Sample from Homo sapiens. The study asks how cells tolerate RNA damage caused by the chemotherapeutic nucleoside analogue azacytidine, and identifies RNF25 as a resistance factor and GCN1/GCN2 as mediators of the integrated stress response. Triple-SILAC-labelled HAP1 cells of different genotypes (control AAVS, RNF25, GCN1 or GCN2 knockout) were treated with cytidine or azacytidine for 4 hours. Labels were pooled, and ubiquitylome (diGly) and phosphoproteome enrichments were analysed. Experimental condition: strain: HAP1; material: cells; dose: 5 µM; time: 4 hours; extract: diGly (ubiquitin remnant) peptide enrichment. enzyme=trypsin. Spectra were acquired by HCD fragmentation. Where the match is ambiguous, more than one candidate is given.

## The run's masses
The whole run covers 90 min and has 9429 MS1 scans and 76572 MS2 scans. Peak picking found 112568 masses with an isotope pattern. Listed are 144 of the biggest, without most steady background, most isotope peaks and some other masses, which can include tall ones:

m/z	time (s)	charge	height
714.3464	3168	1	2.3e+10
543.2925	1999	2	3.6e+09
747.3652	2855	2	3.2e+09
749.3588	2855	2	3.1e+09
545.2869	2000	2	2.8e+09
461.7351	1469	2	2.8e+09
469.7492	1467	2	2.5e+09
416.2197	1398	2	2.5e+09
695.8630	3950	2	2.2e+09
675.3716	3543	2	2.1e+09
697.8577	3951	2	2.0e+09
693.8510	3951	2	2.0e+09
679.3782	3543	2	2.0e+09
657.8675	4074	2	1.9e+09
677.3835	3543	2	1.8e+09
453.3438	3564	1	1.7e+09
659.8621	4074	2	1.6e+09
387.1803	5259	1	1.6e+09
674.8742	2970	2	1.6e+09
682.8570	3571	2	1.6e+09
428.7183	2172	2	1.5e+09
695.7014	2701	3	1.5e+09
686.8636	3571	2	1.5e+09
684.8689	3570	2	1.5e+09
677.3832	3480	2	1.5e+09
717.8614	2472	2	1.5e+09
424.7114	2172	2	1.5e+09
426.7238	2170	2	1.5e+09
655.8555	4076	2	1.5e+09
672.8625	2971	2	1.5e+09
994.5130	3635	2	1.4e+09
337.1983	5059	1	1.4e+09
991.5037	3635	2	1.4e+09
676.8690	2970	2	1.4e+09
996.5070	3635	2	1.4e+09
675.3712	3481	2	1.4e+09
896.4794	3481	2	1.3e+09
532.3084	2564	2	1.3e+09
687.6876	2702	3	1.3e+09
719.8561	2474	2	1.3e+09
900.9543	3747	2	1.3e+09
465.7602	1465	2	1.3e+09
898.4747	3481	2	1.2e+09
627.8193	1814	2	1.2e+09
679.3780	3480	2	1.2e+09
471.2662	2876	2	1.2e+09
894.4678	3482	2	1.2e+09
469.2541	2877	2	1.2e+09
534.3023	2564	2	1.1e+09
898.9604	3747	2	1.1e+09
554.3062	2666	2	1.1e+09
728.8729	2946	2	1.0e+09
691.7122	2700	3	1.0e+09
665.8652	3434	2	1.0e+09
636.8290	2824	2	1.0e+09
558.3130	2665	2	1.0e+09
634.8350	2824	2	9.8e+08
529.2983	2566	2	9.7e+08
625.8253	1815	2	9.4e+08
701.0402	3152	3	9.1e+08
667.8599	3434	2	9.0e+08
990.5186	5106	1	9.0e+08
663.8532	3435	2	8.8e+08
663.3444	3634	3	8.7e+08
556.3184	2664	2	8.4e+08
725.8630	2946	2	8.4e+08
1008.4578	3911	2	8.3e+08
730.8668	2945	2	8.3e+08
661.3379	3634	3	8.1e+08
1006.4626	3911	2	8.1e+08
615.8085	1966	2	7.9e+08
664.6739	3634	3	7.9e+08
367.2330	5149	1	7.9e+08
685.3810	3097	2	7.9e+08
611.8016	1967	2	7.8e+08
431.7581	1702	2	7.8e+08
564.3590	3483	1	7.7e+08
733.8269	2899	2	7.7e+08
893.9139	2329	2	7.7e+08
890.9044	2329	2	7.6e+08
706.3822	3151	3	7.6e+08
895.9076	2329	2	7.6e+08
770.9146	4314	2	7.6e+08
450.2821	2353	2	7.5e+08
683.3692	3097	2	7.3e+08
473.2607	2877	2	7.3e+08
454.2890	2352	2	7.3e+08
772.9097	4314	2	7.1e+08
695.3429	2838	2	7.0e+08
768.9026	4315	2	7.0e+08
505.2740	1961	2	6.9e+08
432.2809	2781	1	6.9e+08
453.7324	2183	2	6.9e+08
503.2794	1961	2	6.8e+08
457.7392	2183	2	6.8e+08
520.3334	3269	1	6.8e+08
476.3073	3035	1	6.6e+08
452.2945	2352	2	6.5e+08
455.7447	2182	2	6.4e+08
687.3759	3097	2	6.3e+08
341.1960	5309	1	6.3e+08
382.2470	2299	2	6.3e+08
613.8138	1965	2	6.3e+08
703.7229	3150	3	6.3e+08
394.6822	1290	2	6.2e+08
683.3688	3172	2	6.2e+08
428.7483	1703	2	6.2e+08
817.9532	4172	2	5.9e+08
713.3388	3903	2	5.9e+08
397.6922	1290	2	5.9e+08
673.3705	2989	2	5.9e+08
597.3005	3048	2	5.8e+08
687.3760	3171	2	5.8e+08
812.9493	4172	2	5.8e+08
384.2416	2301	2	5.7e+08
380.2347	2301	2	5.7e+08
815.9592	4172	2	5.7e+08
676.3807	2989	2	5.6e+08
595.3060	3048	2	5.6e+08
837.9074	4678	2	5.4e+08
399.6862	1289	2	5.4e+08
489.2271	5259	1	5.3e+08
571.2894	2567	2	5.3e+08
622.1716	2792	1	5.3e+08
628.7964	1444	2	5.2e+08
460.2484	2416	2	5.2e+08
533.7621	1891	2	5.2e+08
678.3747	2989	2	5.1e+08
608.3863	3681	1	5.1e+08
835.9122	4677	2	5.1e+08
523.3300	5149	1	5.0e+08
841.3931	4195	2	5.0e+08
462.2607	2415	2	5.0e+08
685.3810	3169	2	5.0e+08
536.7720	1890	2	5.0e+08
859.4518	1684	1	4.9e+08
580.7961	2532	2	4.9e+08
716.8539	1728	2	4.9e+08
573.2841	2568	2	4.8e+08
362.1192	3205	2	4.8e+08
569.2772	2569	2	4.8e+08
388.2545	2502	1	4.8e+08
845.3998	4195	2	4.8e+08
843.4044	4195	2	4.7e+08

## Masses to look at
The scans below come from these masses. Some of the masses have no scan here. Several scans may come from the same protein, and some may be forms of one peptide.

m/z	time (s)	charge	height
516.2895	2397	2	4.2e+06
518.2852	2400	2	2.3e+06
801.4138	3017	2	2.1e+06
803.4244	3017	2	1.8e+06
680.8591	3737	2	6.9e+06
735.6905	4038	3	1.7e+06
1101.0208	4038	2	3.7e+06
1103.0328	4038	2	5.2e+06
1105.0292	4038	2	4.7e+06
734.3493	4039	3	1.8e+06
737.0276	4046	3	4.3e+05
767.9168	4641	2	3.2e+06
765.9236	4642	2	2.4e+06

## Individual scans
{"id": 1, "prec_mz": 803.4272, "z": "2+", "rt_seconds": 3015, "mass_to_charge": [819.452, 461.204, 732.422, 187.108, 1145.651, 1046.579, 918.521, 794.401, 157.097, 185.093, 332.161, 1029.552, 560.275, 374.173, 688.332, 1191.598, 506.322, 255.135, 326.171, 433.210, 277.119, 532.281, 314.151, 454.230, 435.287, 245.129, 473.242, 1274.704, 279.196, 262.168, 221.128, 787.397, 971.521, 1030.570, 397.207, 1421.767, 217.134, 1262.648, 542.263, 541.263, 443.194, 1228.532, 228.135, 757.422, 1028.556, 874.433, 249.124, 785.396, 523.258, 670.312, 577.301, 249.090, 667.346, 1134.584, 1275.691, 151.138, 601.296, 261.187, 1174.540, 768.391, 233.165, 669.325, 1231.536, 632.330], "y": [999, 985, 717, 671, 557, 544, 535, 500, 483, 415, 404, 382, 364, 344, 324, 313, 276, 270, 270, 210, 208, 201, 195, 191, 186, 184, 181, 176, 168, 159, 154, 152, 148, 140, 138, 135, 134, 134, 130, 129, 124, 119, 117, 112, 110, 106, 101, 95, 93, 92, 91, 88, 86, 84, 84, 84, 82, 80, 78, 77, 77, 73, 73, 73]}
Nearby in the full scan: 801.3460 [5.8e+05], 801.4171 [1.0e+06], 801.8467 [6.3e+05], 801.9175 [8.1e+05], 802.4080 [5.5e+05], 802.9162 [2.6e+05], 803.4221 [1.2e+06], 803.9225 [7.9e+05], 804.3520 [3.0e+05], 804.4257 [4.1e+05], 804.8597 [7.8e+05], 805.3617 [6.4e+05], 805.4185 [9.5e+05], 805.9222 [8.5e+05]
Assigned peaks: 151.138 is y1 +K[+4.0251]; 279.196 is y2 +Q; 435.287 is y4 +GV; 506.322 is y5 +A; 732.422 is y7 +PE; 819.452 is y8 +S; 918.521 is y9 +V; 1046.579 is y10 +Q; 1145.651 is y11 +V; 1421.767 is y13 +FE; 185.093 is b2 +SP; 332.161 is b3 +F; 461.204 is b4 +E; 560.275 is b5 +V; 688.332 is b6 +Q; 787.397 is b7 +V; 874.433 is b8 +S; 261.187 is y2-H2O; 262.168 is y2-NH3; 1029.552 is y10-NH3; 314.151 is b3-H2O; 443.194 is b4-H2O; 542.263 is b5-H2O; 157.097 is a2; 433.210 is a4; 532.281 is a5; 187.108 is int. VS; 217.134 is int. PF-CO; 228.135 is int. VQ; 245.129 is int. PF; 249.124 is int. FE-CO; 277.119 is int. FE; 374.173 is int. PFE; 454.230 is int. PEAGV; 473.242 is int. PFEV; 601.296 is int. PFEVQ
Proposed sequence: SPFEVQVSPEAGVQK[+4.0251]
ID confidence: secure, 99%
Next best: none
From: Filamin-C (FLNC, Q14315)

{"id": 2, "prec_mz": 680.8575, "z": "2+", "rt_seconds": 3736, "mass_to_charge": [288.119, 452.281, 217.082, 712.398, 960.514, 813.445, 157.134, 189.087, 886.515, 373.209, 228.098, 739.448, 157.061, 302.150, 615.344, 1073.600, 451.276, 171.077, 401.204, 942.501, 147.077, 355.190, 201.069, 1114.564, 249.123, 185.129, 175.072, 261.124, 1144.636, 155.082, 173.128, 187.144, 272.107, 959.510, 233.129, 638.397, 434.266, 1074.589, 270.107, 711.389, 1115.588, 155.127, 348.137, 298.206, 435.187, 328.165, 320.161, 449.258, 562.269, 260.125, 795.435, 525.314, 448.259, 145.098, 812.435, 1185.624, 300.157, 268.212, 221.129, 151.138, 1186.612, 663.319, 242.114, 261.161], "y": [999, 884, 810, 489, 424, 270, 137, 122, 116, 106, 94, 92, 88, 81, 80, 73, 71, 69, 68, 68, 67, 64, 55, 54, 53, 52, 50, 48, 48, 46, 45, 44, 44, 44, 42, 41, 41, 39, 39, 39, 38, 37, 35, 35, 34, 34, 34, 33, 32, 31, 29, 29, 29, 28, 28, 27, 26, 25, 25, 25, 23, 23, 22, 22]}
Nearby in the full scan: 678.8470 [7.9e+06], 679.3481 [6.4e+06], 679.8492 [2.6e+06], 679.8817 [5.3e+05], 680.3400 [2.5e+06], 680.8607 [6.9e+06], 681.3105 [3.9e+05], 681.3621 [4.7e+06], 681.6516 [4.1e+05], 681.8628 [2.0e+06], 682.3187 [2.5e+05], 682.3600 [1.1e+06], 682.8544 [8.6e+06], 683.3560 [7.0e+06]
Assigned peaks: 151.138 is y1 +K[+4.0251]; 298.206 is y2 +F; 452.281 is y4 +PG; 615.344 is y5 +Y; 712.398 is y6 +P; 813.445 is y7 +T; 960.514 is y8 +F; 1073.600 is y9 +I; 1144.636 is y10 +A; 217.082 is b2 +TD; 288.119 is b3 +A; 401.204 is b4 +I; 795.435 is y7-H2O; 942.501 is y8-H2O; 270.107 is b3-H2O; 189.087 is a2; 260.125 is a3; 373.209 is a4; 155.082 is int. PG; 157.134 is int. AI-CO; 185.129 is int. AI; 221.129 is int. FT-CO; 233.129 is int. PY-CO; 249.123 is int. FT; 261.124 is int. PY; 261.161 is int. IF; 300.157 is int. DAI; 302.150 is int. PGF; 562.269 is int. PYPGF
Proposed sequence: TDAIFTPYPGFK[+4.0251]
ID confidence: secure, 99%
Next best: none
From: MAP3K12-binding inhibitory protein 1 (MBIP, Q9NS73)

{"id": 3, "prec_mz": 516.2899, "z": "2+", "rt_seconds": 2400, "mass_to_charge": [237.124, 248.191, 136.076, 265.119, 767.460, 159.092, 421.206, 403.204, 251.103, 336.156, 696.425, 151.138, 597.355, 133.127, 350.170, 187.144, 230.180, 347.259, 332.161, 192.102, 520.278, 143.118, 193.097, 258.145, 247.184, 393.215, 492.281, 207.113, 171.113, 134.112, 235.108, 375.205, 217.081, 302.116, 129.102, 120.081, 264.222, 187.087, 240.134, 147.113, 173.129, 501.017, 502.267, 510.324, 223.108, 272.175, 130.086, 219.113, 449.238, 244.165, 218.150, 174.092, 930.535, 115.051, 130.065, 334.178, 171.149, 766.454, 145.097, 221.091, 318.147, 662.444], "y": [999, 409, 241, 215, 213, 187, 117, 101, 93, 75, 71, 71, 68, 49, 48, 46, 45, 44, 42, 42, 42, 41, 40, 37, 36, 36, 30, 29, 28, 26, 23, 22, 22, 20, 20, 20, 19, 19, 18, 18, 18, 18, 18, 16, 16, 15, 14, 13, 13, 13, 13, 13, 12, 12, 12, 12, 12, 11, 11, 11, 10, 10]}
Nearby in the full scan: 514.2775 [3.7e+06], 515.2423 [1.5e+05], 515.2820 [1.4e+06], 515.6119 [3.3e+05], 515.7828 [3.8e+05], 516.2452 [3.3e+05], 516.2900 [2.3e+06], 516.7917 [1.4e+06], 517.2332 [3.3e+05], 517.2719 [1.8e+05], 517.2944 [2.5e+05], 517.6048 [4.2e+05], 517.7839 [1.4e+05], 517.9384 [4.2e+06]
Assigned peaks: 151.138 is y1 +K[+4.0251]; 248.191 is y2 +P; 347.259 is y3 +V; 510.324 is y4 +Y; 597.355 is y5 +S; 696.425 is y6 +V; 767.460 is y7 +A; 265.119 is b2 +TY; 336.156 is b3 +A; 133.127 is y1-H2O; 134.112 is y1-NH3; 230.180 is y2-H2O; 318.147 is b3-H2O; 237.124 is a2; 143.118 is int. AV-CO; 171.113 is int. AV; 207.113 is int. YA-CO; 223.108 is int. SY-CO; 235.108 is int. YA; 240.134 is int. AVS-H2O; 251.103 is int. SY; 258.145 is int. AVS; 332.161 is int. VSY-H2O; 334.178 is int. YAV; 350.170 is int. VSY; 421.206 is int. YAVS; 449.238 is int. VSYV; 136.076 is Imm-Y
Proposed sequence: TYAVSYVPK[+4.0251]
ID confidence: secure, 99%
Next best: none
From: Filamin-C (FLNC, Q14315)

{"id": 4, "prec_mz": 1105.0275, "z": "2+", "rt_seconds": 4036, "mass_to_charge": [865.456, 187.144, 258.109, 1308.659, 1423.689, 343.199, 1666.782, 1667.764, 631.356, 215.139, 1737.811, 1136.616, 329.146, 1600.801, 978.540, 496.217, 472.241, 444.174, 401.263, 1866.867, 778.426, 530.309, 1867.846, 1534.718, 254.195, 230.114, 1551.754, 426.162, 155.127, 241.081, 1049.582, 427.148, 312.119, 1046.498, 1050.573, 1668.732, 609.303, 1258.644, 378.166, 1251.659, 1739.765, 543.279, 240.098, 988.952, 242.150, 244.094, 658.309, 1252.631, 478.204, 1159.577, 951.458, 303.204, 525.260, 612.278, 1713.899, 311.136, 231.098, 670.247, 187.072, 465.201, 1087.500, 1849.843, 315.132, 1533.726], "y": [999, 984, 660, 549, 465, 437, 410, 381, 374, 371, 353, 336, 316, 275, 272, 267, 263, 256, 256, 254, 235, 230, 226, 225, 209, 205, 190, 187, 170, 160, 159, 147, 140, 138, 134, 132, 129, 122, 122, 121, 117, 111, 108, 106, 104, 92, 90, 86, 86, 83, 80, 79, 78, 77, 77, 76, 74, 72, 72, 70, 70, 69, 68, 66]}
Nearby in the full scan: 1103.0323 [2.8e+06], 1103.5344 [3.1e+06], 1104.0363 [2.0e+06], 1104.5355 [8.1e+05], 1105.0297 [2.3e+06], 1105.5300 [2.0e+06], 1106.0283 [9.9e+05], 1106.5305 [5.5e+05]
Assigned peaks: 155.127 is y1 +K[+8.0142]; 254.195 is y2 +V; 401.263 is y3 +F; 530.309 is y4 +E; 631.356 is y5 +T; 778.426 is y6 +F; 865.456 is y7 +S; 978.540 is y8 +I; 1049.582 is y9 +A; 1136.616 is y10 +S; 1251.659 is y11 +D; 1308.659 is y12 +G; 1423.689 is y13 +D; 1551.754 is y14 +Q; 1666.782 is y15 +D; 1737.811 is y16 +A; 1866.867 is y17 +E; 215.139 is b2 +TI; 343.199 is b3 +Q; 472.241 is b4 +E; 543.279 is b5 +A; 658.309 is b6 +D; 1533.726 is y14-H2O; 1534.718 is y14-NH3; 1849.843 is y17-NH3; 988.952 is y18-H2O++; 525.260 is b5-H2O; 187.144 is a2; 187.072 is int. AD; 230.114 is int. QE-CO; 231.098 is int. TE; 240.098 is int. QE-H2O; 242.150 is int. IQ; 244.094 is int. DQ; 258.109 is int. QE; 311.136 is int. QEA-H2O; 315.132 is int. ADQ; 329.146 is int. QEA; 378.166 is int. FTE; 444.174 is int. QEAD; 465.201 is int. SFTE
Proposed sequence: TIQEADQDGDSAISFTEFVK[+8.0142]
ID confidence: secure, 99%
Next best: none
From: Calcineurin B homologous protein 1 (CHP1, Q99653)

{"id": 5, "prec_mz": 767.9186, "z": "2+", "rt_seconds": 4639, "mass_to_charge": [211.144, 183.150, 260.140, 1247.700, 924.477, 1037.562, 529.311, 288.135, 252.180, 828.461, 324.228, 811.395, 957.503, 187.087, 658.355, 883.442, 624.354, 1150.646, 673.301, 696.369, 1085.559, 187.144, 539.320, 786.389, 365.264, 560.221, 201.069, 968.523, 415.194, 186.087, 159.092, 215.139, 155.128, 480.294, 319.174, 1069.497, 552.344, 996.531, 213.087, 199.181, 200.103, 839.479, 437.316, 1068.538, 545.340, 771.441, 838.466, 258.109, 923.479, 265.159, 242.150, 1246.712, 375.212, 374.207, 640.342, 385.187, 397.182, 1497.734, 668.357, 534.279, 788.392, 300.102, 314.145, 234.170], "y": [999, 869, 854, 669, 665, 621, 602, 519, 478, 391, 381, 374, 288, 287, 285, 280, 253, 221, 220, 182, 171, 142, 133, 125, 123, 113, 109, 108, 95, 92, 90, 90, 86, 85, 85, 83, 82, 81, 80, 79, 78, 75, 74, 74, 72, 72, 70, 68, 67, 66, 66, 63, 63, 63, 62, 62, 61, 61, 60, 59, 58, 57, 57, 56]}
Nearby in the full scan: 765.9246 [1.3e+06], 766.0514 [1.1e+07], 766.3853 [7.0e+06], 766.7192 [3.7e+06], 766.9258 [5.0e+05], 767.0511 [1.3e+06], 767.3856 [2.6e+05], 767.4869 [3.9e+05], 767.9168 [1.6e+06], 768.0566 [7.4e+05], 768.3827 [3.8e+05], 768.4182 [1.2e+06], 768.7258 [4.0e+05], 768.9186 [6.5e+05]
Assigned peaks: 155.128 is y1 +K[+8.0142]; 252.180 is y2 +P; 365.264 is y3 +L; 480.294 is y4 +D; 696.369 is y6 +TD; 811.395 is y7 +D; 924.477 is y8 +L; 1037.562 is y9 +I; 1150.646 is y10 +L; 1247.700 is y11 +P; 624.354 is y11++; 288.135 is b2 +TW; 385.187 is b3 +P; 234.170 is y2-H2O; 260.140 is a2; 183.150 is int. PL-CO; 211.144 is int. PL; 324.228 is int. PLI; 437.316 is int. PLIL; 552.344 is int. PLILD; 159.092 is Imm-W
Proposed sequence: TWPLILDTDDLPK[+8.0142]
ID confidence: secure, 99%
Next best: none
From: Disco-interacting protein 2 homolog C (DIP2C, Q9Y2E4)

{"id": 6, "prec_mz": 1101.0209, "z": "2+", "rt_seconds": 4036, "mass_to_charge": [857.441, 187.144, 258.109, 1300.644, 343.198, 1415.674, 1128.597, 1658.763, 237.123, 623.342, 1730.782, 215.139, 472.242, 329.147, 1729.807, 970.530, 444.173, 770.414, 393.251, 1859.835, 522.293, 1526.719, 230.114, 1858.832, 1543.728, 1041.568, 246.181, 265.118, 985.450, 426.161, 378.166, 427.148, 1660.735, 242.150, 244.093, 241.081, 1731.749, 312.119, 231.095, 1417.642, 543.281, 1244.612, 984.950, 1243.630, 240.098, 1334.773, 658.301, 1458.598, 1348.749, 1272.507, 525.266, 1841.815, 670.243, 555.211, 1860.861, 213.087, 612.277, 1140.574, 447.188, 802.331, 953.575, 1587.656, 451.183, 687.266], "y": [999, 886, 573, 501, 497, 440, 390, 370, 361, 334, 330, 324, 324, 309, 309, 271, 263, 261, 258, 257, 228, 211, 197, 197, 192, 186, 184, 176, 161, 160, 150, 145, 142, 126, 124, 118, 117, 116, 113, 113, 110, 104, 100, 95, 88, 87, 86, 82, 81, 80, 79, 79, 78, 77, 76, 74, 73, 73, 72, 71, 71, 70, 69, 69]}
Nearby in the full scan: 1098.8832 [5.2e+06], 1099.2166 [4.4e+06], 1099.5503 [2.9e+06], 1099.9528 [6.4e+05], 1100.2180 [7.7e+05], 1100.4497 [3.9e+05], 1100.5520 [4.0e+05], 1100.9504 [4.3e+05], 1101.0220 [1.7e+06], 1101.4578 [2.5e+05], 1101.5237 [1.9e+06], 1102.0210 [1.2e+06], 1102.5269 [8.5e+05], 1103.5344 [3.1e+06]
Relative to scan 4, this peptide measures about 8.01 Da lighter. Shared peaks include scan 4's b2, b3, b4, b5 and b6. Shifted by that mass: that scan's y2 to 246.181, y3 to 393.251, y4 to 522.293, y5 to 623.342, y6 to 770.414.
Assigned peaks: 246.181 is y2 +VK; 393.251 is y3 +F; 522.293 is y4 +E; 623.342 is y5 +T; 770.414 is y6 +F; 857.441 is y7 +S; 970.530 is y8 +I; 1041.568 is y9 +A; 1128.597 is y10 +S; 1243.630 is y11 +D; 1300.644 is y12 +G; 1415.674 is y13 +D; 1543.728 is y14 +Q; 1658.763 is y15 +D; 1729.807 is y16 +A; 1858.832 is y17 +E; 215.139 is b2 +TI; 343.198 is b3 +Q; 472.242 is b4 +E; 543.281 is b5 +A; 658.301 is b6 +D; 1526.719 is y14-NH3; 1841.815 is y17-NH3; 984.950 is y18-H2O++; 985.450 is y18-NH3++; 525.266 is b5-H2O; 187.144 is a2; 230.114 is int. QE-CO; 240.098 is int. QE-H2O; 242.150 is int. IQ; 244.093 is int. DQ; 258.109 is int. QE; 329.147 is int. QEA; 378.166 is int. FTE; 444.173 is int. QEAD; 1859.835 is y17 iso1
Proposed sequence: TIQEADQDGDSAISFTEFVK
ID confidence: secure, 99%
Next best: none
From: Calcineurin B homologous protein 1 (CHP1, Q99653)

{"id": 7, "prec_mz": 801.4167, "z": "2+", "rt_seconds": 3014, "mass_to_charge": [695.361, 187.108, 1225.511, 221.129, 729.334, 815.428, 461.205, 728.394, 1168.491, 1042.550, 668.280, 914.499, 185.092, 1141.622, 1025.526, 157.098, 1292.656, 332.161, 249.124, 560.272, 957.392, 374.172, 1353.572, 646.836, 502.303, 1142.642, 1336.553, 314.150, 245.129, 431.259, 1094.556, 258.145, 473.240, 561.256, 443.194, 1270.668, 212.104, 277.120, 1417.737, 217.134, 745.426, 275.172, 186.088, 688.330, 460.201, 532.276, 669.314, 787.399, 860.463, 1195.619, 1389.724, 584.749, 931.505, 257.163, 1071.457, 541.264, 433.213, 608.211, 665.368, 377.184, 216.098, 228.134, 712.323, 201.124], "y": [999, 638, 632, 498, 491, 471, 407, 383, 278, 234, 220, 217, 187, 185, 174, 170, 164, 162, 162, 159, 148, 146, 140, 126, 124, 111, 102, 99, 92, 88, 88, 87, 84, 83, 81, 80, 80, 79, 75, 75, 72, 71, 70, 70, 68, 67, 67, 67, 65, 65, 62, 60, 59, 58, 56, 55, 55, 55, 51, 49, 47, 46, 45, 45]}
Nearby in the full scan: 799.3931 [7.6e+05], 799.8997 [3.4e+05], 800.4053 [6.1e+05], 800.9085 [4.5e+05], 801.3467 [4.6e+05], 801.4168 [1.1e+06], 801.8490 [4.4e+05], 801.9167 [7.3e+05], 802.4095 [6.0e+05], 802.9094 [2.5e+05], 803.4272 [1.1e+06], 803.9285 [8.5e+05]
Against scan 1, the neutral mass is about 4.02 Da lighter. Recurring here: that scan's b2, b3, b4, b5, b6 and b7. Shifted by that mass: that scan's y2 to 275.172, y4 to 431.259, y5 to 502.303, y7 to 728.394, y8 to 815.428.
Assigned peaks: 275.172 is y2 +QK; 431.259 is y4 +GV; 502.303 is y5 +A; 728.394 is y7 +PE; 815.428 is y8 +S; 914.499 is y9 +V; 1042.550 is y10 +Q; 1141.622 is y11 +V; 1270.668 is y12 +E; 1417.737 is y13 +F; 185.092 is b2 +SP; 332.161 is b3 +F; 461.205 is b4 +E; 560.272 is b5 +V; 688.330 is b6 +Q; 787.399 is b7 +V; 257.163 is y2-H2O; 258.145 is y2-NH3; 1025.526 is y10-NH3; 314.150 is b3-H2O; 443.194 is b4-H2O; 157.098 is a2; 532.276 is a5; 228.134 is int. AGV; 374.172 is int. PFE; 473.240 is int. PFEV
Proposed sequence: SPFEVQVSPEAGVQK
ID confidence: secure, 99%
Next best: none
From: Filamin-C (FLNC, Q14315)

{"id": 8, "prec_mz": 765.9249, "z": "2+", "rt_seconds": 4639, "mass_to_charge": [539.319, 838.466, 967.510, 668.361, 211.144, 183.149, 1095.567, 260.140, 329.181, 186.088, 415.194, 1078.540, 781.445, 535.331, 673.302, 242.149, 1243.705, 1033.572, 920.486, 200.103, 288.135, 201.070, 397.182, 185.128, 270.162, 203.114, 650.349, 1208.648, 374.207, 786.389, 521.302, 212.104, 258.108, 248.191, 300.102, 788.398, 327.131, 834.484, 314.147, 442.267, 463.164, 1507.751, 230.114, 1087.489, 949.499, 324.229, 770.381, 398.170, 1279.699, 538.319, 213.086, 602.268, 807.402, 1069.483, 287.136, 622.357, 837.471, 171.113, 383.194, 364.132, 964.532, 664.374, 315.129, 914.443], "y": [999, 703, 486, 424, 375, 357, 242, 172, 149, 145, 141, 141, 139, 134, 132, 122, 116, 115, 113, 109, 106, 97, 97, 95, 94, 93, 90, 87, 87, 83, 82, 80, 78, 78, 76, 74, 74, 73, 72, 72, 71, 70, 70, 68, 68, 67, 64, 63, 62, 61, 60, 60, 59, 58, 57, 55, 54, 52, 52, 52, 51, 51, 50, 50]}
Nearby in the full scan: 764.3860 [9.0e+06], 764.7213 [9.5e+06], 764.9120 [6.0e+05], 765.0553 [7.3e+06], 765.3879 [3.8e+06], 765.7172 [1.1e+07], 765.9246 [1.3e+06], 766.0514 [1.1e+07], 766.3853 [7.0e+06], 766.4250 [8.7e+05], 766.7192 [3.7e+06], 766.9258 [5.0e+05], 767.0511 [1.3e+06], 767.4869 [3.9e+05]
Assigned peaks: 248.191 is y2 +PK[+4.0251]; 807.402 is y7; 920.486 is y8 +L; 1033.572 is y9 +I; 1243.705 is y11 +PL; 622.357 is y11++; 288.135 is b2 +TW; 260.140 is a2
Proposed sequence: TWPLILDTDDLPK[+4.0251]
ID confidence: uncertain, 50%
Next best: another sequence or form [uncertain, 50%]
From: Disco-interacting protein 2 homolog C (DIP2C, Q9Y2E4), if the peptide is right

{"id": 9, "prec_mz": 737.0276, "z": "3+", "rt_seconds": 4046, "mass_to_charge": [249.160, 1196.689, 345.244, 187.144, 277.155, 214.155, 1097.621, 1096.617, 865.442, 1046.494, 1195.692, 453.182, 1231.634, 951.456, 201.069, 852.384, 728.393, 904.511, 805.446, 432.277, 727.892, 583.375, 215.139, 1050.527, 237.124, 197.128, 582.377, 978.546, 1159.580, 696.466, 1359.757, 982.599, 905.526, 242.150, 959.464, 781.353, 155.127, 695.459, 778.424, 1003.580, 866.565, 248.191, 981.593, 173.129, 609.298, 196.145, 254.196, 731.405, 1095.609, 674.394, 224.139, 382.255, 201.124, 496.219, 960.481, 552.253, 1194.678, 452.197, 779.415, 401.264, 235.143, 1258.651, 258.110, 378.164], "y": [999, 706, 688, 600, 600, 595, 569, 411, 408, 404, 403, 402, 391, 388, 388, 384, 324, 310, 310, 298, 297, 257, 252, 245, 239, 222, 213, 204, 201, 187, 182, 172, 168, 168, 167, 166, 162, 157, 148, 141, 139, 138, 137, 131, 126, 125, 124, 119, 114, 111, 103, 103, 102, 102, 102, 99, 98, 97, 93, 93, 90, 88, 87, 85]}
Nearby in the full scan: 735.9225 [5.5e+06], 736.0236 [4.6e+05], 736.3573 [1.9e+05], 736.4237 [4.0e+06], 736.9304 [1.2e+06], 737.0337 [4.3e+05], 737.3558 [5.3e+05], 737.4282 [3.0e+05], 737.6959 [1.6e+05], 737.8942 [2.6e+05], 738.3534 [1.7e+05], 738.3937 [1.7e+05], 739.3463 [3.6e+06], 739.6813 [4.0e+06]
The same neutral mass as scan 4, at another charge and at about the same time. Shared peaks include that scan's b2, y1, y2, y3, y6 and y8.
Assigned peaks: 155.127 is y1 +K[+8.0142]; 254.196 is y2 +V; 401.264 is y3 +F; 778.424 is y6 +FTE; 978.546 is y8 +IS; 215.139 is b2 +TI; 197.128 is b2-H2O; 187.144 is a2
Proposed sequence: TIQEADQDGDSAISFTEFVK[+8.0142]
ID confidence: probable, 85%
Next best: another sequence or form [outside chance, 15%]
From: Calcineurin B homologous protein 1 (CHP1, Q99653)

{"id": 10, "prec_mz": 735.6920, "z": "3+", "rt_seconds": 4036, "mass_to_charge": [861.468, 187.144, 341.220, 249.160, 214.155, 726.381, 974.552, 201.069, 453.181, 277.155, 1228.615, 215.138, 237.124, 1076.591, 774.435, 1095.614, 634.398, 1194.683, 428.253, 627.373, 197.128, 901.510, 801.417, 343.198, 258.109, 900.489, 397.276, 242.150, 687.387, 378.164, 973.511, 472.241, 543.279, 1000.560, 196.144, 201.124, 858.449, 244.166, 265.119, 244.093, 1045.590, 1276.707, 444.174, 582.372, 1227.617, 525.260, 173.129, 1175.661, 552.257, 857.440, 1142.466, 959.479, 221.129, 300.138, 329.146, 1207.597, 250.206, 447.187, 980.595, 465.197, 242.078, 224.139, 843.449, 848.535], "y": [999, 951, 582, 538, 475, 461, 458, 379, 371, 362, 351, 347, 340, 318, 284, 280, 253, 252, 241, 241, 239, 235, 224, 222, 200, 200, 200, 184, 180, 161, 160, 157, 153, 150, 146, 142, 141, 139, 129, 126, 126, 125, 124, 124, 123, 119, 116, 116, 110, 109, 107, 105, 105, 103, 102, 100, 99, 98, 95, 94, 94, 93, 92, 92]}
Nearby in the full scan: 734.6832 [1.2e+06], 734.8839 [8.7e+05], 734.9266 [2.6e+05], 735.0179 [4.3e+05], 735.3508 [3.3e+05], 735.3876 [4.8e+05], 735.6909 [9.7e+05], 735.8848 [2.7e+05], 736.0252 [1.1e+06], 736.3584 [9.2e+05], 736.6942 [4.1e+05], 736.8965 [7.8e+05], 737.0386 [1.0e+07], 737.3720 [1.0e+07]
Against scan 6, the neutral mass is about 4.03 Da heavier. Recurring here: scan 6's b2, b3, b4 and b5. Shifted by that mass: scan 6's y2 to 250.206, y3 to 397.276, y6 to 774.435, y7 to 861.468, y8 to 974.552.
Assigned peaks: 250.206 is y2 +VK[+4.0251]; 397.276 is y3 +F; 774.435 is y6 +FTE; 861.468 is y7 +S; 974.552 is y8 +I; 1045.590 is y9 +A; 215.138 is b2 +TI; 343.198 is b3 +Q; 472.241 is b4 +E; 543.279 is b5 +A; 843.449 is y7-H2O; 197.128 is b2-H2O; 1142.466 is b11-H2O; 187.144 is a2; 329.146 is int. QEA; 378.164 is int. FTE; 444.174 is int. QEAD; 465.197 is int. SFTE
Proposed sequence: TIQEADQDGDSAISFTEFVK[+4.0251]
ID confidence: secure, 99%
Next best: none
From: Calcineurin B homologous protein 1 (CHP1, Q99653)

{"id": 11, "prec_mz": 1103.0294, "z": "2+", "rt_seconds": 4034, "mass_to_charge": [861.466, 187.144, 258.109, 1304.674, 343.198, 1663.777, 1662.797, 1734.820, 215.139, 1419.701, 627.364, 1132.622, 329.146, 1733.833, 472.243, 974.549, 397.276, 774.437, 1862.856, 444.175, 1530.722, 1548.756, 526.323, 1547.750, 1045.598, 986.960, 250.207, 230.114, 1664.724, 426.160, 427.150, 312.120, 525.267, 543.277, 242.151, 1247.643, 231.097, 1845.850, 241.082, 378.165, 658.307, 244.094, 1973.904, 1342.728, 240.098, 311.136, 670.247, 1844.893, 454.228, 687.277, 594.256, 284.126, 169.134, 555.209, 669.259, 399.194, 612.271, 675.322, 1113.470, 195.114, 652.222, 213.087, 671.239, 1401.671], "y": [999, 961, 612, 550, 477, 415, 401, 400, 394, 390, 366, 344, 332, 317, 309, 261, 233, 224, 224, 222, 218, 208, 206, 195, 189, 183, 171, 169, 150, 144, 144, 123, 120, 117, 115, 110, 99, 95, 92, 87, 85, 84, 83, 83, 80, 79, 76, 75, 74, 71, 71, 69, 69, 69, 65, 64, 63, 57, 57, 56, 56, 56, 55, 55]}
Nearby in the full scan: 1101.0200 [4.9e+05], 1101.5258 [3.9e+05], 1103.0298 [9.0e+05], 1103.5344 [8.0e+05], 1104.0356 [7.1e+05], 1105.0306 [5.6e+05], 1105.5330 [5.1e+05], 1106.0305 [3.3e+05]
Same neutral mass as scan 10, at another charge and at about the same time. The peaks in common include that scan's b4, b5, y2, y3, y6, y7, y8 and y9.
Assigned peaks: 250.207 is y2 +VK[+4.0251]; 397.276 is y3 +F; 526.323 is y4 +E; 627.364 is y5 +T; 774.437 is y6 +F; 861.466 is y7 +S; 974.549 is y8 +I; 1045.598 is y9 +A; 1132.622 is y10 +S; 1247.643 is y11 +D; 1304.674 is y12 +G; 1419.701 is y13 +D; 1547.750 is y14 +Q; 1662.797 is y15 +D; 1733.833 is y16 +A; 1862.856 is y17 +E; 215.139 is b2 +TI; 343.198 is b3 +Q; 472.243 is b4 +E; 543.277 is b5 +A; 658.307 is b6 +D; 1401.671 is y13-H2O; 1530.722 is y14-NH3; 1845.850 is y17-NH3; 1973.904 is y18-NH3; 986.960 is y18-H2O++; 454.228 is b4-H2O; 525.267 is b5-H2O; 187.144 is a2; 213.087 is int. TE-H2O; 230.114 is int. QE-CO; 231.097 is int. TE; 240.098 is int. QE-H2O; 242.151 is int. IQ; 244.094 is int. DQ; 258.109 is int. QE; 311.136 is int. QEA-H2O; 329.146 is int. QEA; 378.165 is int. FTE; 444.175 is int. QEAD; 1548.756 is y14 iso1
Proposed sequence: TIQEADQDGDSAISFTEFVK[+4.0251]
ID confidence: secure, 99%
Next best: none
From: Calcineurin B homologous protein 1 (CHP1, Q99653)

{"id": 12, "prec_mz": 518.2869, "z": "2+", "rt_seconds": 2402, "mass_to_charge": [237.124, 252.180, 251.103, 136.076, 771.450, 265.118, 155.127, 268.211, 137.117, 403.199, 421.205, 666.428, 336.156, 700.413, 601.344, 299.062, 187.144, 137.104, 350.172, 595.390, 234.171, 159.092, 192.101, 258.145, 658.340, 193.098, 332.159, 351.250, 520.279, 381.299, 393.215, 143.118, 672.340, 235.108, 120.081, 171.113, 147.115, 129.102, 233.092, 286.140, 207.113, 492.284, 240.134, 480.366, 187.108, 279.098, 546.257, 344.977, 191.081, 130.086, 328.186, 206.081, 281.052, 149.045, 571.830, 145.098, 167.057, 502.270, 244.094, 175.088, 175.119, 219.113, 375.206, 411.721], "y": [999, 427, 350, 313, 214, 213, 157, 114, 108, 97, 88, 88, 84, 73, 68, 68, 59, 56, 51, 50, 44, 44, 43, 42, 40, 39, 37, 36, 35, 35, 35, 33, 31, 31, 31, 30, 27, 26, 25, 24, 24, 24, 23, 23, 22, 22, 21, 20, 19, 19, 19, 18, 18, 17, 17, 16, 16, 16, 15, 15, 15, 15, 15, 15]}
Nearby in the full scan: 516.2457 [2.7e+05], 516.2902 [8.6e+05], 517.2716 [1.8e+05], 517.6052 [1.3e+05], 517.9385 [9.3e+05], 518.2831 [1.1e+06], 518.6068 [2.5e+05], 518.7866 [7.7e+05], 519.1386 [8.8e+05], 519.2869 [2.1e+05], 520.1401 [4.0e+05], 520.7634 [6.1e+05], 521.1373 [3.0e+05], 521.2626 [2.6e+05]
Compared with scan 3, this peptide measures about 3.99 Da heavier. The peaks in common include that scan's b2 and b3. Shifted by that mass: that scan's y1 to 155.127, y2 to 252.180, y3 to 351.250, y5 to 601.344, y6 to 700.413.
Assigned peaks: 155.127 is y1 +K[+8.0142]; 252.180 is y2 +P; 351.250 is y3 +V; 601.344 is y5 +SY; 700.413 is y6 +V; 771.450 is y7 +A; 265.118 is b2 +TY; 336.156 is b3 +A; 137.117 is y1-H2O; 234.171 is y2-H2O; 237.124 is a2; 143.118 is int. AV-CO; 171.113 is int. AV; 187.108 is int. VS; 207.113 is int. YA-CO; 233.092 is int. SY-H2O; 235.108 is int. YA; 240.134 is int. AVS-H2O; 251.103 is int. SY; 258.145 is int. AVS; 332.159 is int. VSY-H2O; 350.172 is int. VSY; 421.205 is int. YAVS; 136.076 is Imm-Y
Proposed sequence: TYAVSYVPK[+8.0142]
ID confidence: secure, 99%
Next best: none
From: Filamin-C (FLNC, Q14315)

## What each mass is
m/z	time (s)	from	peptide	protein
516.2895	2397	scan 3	TYAVSYVPK[+4.0251]	FLNC
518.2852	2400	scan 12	TYAVSYVPK[+8.0142]	FLNC
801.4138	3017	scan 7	SPFEVQVSPEAGVQK	FLNC
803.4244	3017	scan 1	SPFEVQVSPEAGVQK[+4.0251]	FLNC
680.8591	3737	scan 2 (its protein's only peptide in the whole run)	TDAIFTPYPGFK[+4.0251]	MBIP (rests on one peptide)
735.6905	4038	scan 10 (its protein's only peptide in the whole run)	TIQEADQDGDSAISFTEFVK[+4.0251]	CHP1 (rests on one peptide)
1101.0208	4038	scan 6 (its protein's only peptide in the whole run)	TIQEADQDGDSAISFTEFVK	CHP1 (rests on one peptide)
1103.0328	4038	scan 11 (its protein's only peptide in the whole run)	TIQEADQDGDSAISFTEFVK[+4.0251]	CHP1 (rests on one peptide)
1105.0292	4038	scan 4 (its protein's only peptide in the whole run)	TIQEADQDGDSAISFTEFVK[+8.0142]	CHP1 (rests on one peptide)
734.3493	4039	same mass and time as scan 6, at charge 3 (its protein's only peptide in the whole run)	TIQEADQDGDSAISFTEFVK	CHP1 (rests on one peptide)
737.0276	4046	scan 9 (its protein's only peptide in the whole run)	TIQEADQDGDSAISFTEFVK[+8.0142]	CHP1 (rests on one peptide)
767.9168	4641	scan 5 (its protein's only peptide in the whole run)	TWPLILDTDDLPK[+8.0142]	DIP2C (rests on one peptide)
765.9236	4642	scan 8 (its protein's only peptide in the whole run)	TWPLILDTDDLPK[+4.0251] (only a guess)	DIP2C, if the peptide is right (rests on one peptide)

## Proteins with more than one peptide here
- Scans 1, 3, 7 and 12: 2 peptides of Filamin-C (FLNC, Q14315). These scans cover residues 335-343 and 559-573 of its 2725 residues.